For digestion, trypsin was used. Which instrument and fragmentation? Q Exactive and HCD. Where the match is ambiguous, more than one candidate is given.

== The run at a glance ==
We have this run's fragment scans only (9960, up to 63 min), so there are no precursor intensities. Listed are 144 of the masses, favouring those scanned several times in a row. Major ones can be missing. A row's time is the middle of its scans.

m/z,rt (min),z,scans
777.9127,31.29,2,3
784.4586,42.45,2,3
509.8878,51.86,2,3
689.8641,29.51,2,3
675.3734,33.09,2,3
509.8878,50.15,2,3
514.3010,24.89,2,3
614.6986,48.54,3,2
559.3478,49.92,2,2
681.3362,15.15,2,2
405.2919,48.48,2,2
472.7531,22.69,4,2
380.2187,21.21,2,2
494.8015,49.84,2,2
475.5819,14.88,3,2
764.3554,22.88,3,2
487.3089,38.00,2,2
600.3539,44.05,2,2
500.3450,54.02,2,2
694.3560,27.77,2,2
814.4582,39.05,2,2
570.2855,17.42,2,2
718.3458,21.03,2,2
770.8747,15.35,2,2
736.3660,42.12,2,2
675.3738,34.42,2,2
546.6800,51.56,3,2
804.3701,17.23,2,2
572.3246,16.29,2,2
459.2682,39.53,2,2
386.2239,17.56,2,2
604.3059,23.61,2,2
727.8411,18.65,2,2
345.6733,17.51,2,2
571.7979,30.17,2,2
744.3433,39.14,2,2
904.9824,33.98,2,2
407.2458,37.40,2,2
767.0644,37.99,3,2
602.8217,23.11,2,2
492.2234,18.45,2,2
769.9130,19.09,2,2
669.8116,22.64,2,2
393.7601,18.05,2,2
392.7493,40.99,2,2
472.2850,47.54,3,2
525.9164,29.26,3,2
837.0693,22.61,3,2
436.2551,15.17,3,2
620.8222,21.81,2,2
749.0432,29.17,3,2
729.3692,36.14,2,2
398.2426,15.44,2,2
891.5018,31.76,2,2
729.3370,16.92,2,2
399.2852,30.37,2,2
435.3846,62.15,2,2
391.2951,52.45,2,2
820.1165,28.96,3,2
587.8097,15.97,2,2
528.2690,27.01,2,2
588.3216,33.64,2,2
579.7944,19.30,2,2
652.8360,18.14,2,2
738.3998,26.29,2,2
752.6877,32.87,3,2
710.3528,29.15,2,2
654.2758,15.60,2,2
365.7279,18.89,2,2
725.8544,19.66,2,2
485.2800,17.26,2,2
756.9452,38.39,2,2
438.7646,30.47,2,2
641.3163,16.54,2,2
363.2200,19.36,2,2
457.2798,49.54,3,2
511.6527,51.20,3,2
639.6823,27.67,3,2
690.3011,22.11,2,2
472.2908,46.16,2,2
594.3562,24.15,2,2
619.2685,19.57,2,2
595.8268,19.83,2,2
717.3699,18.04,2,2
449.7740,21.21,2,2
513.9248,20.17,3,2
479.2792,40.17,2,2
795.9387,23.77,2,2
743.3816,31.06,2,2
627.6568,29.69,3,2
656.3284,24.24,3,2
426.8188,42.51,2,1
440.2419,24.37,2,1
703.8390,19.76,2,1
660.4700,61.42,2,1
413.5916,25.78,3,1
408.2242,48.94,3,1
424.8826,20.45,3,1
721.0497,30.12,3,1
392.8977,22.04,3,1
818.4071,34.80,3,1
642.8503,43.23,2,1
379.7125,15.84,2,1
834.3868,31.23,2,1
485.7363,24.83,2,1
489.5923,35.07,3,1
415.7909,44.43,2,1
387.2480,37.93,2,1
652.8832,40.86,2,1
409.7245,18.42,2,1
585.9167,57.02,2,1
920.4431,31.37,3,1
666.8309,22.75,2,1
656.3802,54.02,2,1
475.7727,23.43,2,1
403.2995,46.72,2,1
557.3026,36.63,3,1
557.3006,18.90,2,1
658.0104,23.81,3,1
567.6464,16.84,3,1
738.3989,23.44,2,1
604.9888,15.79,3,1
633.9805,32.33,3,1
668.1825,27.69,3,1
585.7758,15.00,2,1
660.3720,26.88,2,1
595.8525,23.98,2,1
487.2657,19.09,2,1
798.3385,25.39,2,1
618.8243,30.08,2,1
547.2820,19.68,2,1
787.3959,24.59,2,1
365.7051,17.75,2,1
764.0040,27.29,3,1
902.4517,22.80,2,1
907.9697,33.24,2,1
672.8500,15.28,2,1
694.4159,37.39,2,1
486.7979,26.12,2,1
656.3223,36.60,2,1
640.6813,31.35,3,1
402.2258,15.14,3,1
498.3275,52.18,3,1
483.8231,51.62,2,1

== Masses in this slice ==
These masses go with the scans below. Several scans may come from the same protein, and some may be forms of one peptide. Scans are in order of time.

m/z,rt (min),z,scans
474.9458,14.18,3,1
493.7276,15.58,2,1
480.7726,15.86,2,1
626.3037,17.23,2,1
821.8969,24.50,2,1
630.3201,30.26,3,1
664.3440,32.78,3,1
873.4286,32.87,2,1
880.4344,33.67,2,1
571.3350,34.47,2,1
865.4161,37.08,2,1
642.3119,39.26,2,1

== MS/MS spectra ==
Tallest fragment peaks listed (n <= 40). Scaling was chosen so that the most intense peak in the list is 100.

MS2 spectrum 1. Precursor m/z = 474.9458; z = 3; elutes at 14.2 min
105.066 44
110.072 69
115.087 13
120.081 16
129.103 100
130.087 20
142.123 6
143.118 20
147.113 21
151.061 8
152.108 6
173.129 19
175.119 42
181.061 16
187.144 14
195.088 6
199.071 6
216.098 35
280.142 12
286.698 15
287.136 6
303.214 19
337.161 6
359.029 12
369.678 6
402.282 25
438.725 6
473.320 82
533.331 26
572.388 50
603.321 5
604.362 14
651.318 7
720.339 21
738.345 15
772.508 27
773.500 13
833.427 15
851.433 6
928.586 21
Fragment annotation: 175.119 (y1) | 303.214 (y2) | 402.282 (y3) | 473.320 (y4) | 572.388 (y5) | 286.698 (y5^2) | 772.508 (y7) | 928.586 (y9) | 533.331 (y10^2) | 604.362 (y12^2) | 216.098 (b2) | 287.136 (b3) | 651.318 (b7) | 738.345 (b8) | 369.678 (b8^2) | 851.433 (b9) | 199.071 (b2-NH3) | 720.339 (b8-H2O) | 833.427 (b9-H2O) | 195.088 (internal HG) | 280.142 (internal AAH) | 337.161 (internal AAHG) | 110.072 (imm(H))
Likeliest peptide: SQAAHGVSIVAVKR 99%

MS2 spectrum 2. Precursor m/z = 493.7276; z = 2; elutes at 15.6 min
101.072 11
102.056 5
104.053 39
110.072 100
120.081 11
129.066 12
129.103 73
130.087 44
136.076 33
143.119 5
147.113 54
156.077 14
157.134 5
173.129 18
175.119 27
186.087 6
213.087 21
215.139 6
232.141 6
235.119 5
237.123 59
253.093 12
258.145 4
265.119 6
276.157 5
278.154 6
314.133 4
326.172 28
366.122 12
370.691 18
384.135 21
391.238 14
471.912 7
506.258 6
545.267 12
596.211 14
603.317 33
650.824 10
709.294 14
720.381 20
Fragment annotation: 147.113 (y1) | 278.154 (y2) | 391.238 (y3) | 506.258 (y4) | 603.317 (y5) | 370.691 (y6^2) | 384.135 (b3) | 596.211 (b5) | 709.294 (b6) | 129.103 (y1-H2O) | 130.087 (y1-NH3) | 366.122 (b3-H2O) | 213.087 (internal PD) | 235.119 (internal HP) | 253.093 (internal DH) | 326.172 (internal PDL) | 104.053 (imm(M)) | 110.072 (imm(H))
Likeliest peptide: MDHPDLMK 99%

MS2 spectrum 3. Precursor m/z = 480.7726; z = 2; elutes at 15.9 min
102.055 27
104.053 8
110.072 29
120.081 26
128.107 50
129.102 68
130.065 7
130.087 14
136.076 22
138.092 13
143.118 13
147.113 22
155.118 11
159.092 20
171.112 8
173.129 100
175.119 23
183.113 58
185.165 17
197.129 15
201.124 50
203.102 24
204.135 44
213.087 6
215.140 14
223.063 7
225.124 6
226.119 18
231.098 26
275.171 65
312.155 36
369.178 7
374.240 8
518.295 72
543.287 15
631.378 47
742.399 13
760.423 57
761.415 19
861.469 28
Fragment annotation: 147.113 (y1) | 204.135 (y2) | 275.171 (y3) | 374.240 (y4) | 518.295 (y6) | 631.378 (y7) | 760.423 (y8) | 861.469 (y9) | 201.124 (b2) | 129.102 (y1-H2O) | 130.087 (y1-NH3) | 183.113 (b2-H2O) | 312.155 (b3-H2O) | 173.129 (a2) | 143.118 (internal LG-CO) | 171.112 (internal LG) | 203.102 (internal TE-CO) | 213.087 (internal TE-H2O) | 231.098 (internal TE) | 102.055 (imm(E))
Likeliest peptide: VTELGSVAGK 99%

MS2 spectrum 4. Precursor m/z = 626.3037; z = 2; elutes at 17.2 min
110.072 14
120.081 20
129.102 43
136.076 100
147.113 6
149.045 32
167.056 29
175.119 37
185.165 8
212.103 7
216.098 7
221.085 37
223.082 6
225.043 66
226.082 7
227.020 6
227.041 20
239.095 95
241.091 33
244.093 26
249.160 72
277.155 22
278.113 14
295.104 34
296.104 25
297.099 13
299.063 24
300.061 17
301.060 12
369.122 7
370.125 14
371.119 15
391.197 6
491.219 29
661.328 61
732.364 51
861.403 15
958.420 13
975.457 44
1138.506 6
Fragment annotation: none made
Likeliest peptide: no reliable match

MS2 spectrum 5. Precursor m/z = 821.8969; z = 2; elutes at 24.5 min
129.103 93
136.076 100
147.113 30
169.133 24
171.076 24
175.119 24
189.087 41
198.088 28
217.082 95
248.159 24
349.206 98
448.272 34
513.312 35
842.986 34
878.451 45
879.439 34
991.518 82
Fragment annotation: 147.113 (y1) | 248.159 (y2) | 349.206 (y3) | 448.272 (y4) | 878.451 (y8) | 991.518 (y9) | 217.082 (b2) | 129.103 (y1-H2O) | 189.087 (a2) | 136.076 (imm(Y))
Likeliest peptide: SEGTGGYIDDTVVTTK 90%

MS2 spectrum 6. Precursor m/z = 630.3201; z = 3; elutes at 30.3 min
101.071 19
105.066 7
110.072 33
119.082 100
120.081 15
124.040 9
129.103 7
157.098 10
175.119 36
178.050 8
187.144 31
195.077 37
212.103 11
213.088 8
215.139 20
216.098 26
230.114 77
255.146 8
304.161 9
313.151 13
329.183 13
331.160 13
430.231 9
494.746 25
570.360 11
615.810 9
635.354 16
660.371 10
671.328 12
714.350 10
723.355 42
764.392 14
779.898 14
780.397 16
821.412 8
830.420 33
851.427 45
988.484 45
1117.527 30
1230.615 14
Fragment annotation: 175.119 (y1) | 304.161 (y2) | 635.354 (y5) | 764.392 (y6) | 851.427 (y7) | 988.484 (y8) | 494.746 (y8^2) | 1117.527 (y9) | 1230.615 (y10) | 615.810 (y10^2) | 723.355 (y12^2) | 779.898 (y13^2) | 830.420 (y14^2) | 230.114 (b2) | 331.160 (b3) | 671.328 (y11-NH3^2) | 714.350 (y12-H2O^2) | 821.412 (y14-H2O^2) | 212.103 (b2-H2O) | 213.088 (b2-NH3) | 313.151 (b3-H2O) | 187.144 (internal TL-CO) | 215.139 (internal TL) | 216.098 (internal SQ) | 329.183 (internal LSQ) | 430.231 (internal QTLS) | 101.071 (imm(Q)) | 110.072 (imm(H)) | 120.081 (imm(F)) | 780.397 (y13^2 13C)
Likeliest peptide: TQTLSQLEHSEAFIER 99%

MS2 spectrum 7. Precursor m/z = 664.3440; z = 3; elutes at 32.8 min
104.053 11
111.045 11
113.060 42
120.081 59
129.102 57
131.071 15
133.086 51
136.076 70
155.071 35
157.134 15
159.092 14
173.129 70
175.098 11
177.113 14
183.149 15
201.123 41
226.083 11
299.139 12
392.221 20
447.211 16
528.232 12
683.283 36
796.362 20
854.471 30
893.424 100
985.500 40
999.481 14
Fragment annotation: 683.283 (y6) | 796.362 (y7) | 893.424 (y8) | 447.211 (y8^2) | 392.221 (b7^2) | 854.471 (b8) | 985.500 (b9) | 129.102 (y1-H2O) | 104.053 (imm(M))
Likeliest peptide: KDLALNQAMIPLGSC[Carbamidomethyl]TMK 90%

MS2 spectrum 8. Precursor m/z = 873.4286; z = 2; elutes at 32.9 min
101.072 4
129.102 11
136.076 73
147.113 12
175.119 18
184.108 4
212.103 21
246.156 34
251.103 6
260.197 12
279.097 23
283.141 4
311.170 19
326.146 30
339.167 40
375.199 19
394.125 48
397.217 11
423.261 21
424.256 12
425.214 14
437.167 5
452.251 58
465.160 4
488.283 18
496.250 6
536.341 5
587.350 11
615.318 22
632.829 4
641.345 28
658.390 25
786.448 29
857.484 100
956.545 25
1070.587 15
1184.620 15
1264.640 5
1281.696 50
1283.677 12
Fragment annotation: 175.119 (y1) | 246.156 (y2) | 375.199 (y3) | 488.283 (y4) | 587.350 (y5) | 658.390 (y6) | 786.448 (y7) | 857.484 (y8) | 956.545 (y9) | 1070.587 (y10) | 1281.696 (y12) | 641.345 (y12^2) | 279.097 (b2) | 394.125 (b3) | 465.160 (b4) | 632.829 (y12-NH3^2) | 251.103 (a2) | 437.167 (a4) | 184.108 (internal PN-CO) | 212.103 (internal PN) | 283.141 (internal APN) | 326.146 (internal PNN) | 425.214 (internal PNNV) | 496.250 (internal PNNVA) | 101.072 (imm(Q)) | 136.076 (imm(Y))
Likeliest peptide: YDDAPNNVAQAVIEAR 99%

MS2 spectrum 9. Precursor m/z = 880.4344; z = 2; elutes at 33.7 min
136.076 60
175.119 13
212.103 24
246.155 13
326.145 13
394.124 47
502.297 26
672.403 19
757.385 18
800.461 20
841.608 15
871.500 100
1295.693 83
Compared with scan 8, this peptide measures about 14.01 Da heavier. Shared peaks include that scan's b3, y1 and y2. Moved by the same mass: that scan's y4 to 502.297, y6 to 672.403, y7 to 800.461, y8 to 871.500, y12 to 1295.693.
Fragment annotation: 175.119 (y1) | 246.155 (y2) | 502.297 (y4) | 672.403 (y6) | 800.461 (y7) | 871.500 (y8) | 1295.693 (y12) | 394.124 (b3) | 212.103 (internal PN) | 326.145 (internal PNN) | 136.076 (imm(Y))
Likeliest peptide: YDDAPNNVAQAVIE[Methyl]AR 85% or another sequence or form 15%

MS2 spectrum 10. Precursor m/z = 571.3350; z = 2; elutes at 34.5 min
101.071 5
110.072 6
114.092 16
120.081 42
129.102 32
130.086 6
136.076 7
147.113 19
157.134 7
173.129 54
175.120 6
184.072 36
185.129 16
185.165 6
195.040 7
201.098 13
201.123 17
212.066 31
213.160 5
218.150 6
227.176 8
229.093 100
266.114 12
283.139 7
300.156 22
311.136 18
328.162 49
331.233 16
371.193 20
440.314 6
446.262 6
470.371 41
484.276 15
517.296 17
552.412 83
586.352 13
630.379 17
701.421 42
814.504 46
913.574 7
Fragment annotation: none made
Likeliest peptide: unassigned

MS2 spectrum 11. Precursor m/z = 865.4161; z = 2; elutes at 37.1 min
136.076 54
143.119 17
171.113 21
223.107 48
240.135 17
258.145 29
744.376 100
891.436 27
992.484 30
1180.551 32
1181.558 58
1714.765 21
Fragment annotation: 744.376 (y7) | 891.436 (y8) | 992.484 (y9) | 171.113 (b2) | 258.145 (b3) | 240.135 (b3-H2O) | 143.119 (a2) | 136.076 (imm(Y))
Likeliest peptide: GISYETSTFPWAASGR 90%

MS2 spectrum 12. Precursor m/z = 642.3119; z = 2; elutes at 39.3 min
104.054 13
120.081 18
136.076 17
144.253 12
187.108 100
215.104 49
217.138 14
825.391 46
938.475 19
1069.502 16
Fragment annotation: 825.391 (y6) | 938.475 (y7) | 1069.502 (y8) | 215.104 (b2) | 187.108 (a2) | 104.054 (imm(M)) | 136.076 (imm(Y))
Likeliest peptide: DVMIDLVC[Carbamidomethyl]YR 90%

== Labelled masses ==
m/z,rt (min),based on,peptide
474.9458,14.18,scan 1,SQAAHGVSIVAVKR
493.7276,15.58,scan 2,MDHPDLMK
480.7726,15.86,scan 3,VTELGSVAGK
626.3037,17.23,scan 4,unknown
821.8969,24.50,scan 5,SEGTGGYIDDTVVTTK
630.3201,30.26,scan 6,TQTLSQLEHSEAFIER
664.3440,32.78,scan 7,KDLALNQAMIPLGSC[Carbamidomethyl]TMK
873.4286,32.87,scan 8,YDDAPNNVAQAVIEAR
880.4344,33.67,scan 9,YDDAPNNVAQAVIE[Methyl]AR
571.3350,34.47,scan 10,unknown
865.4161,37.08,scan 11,GISYETSTFPWAASGR
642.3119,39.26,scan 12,DVMIDLVC[Carbamidomethyl]YR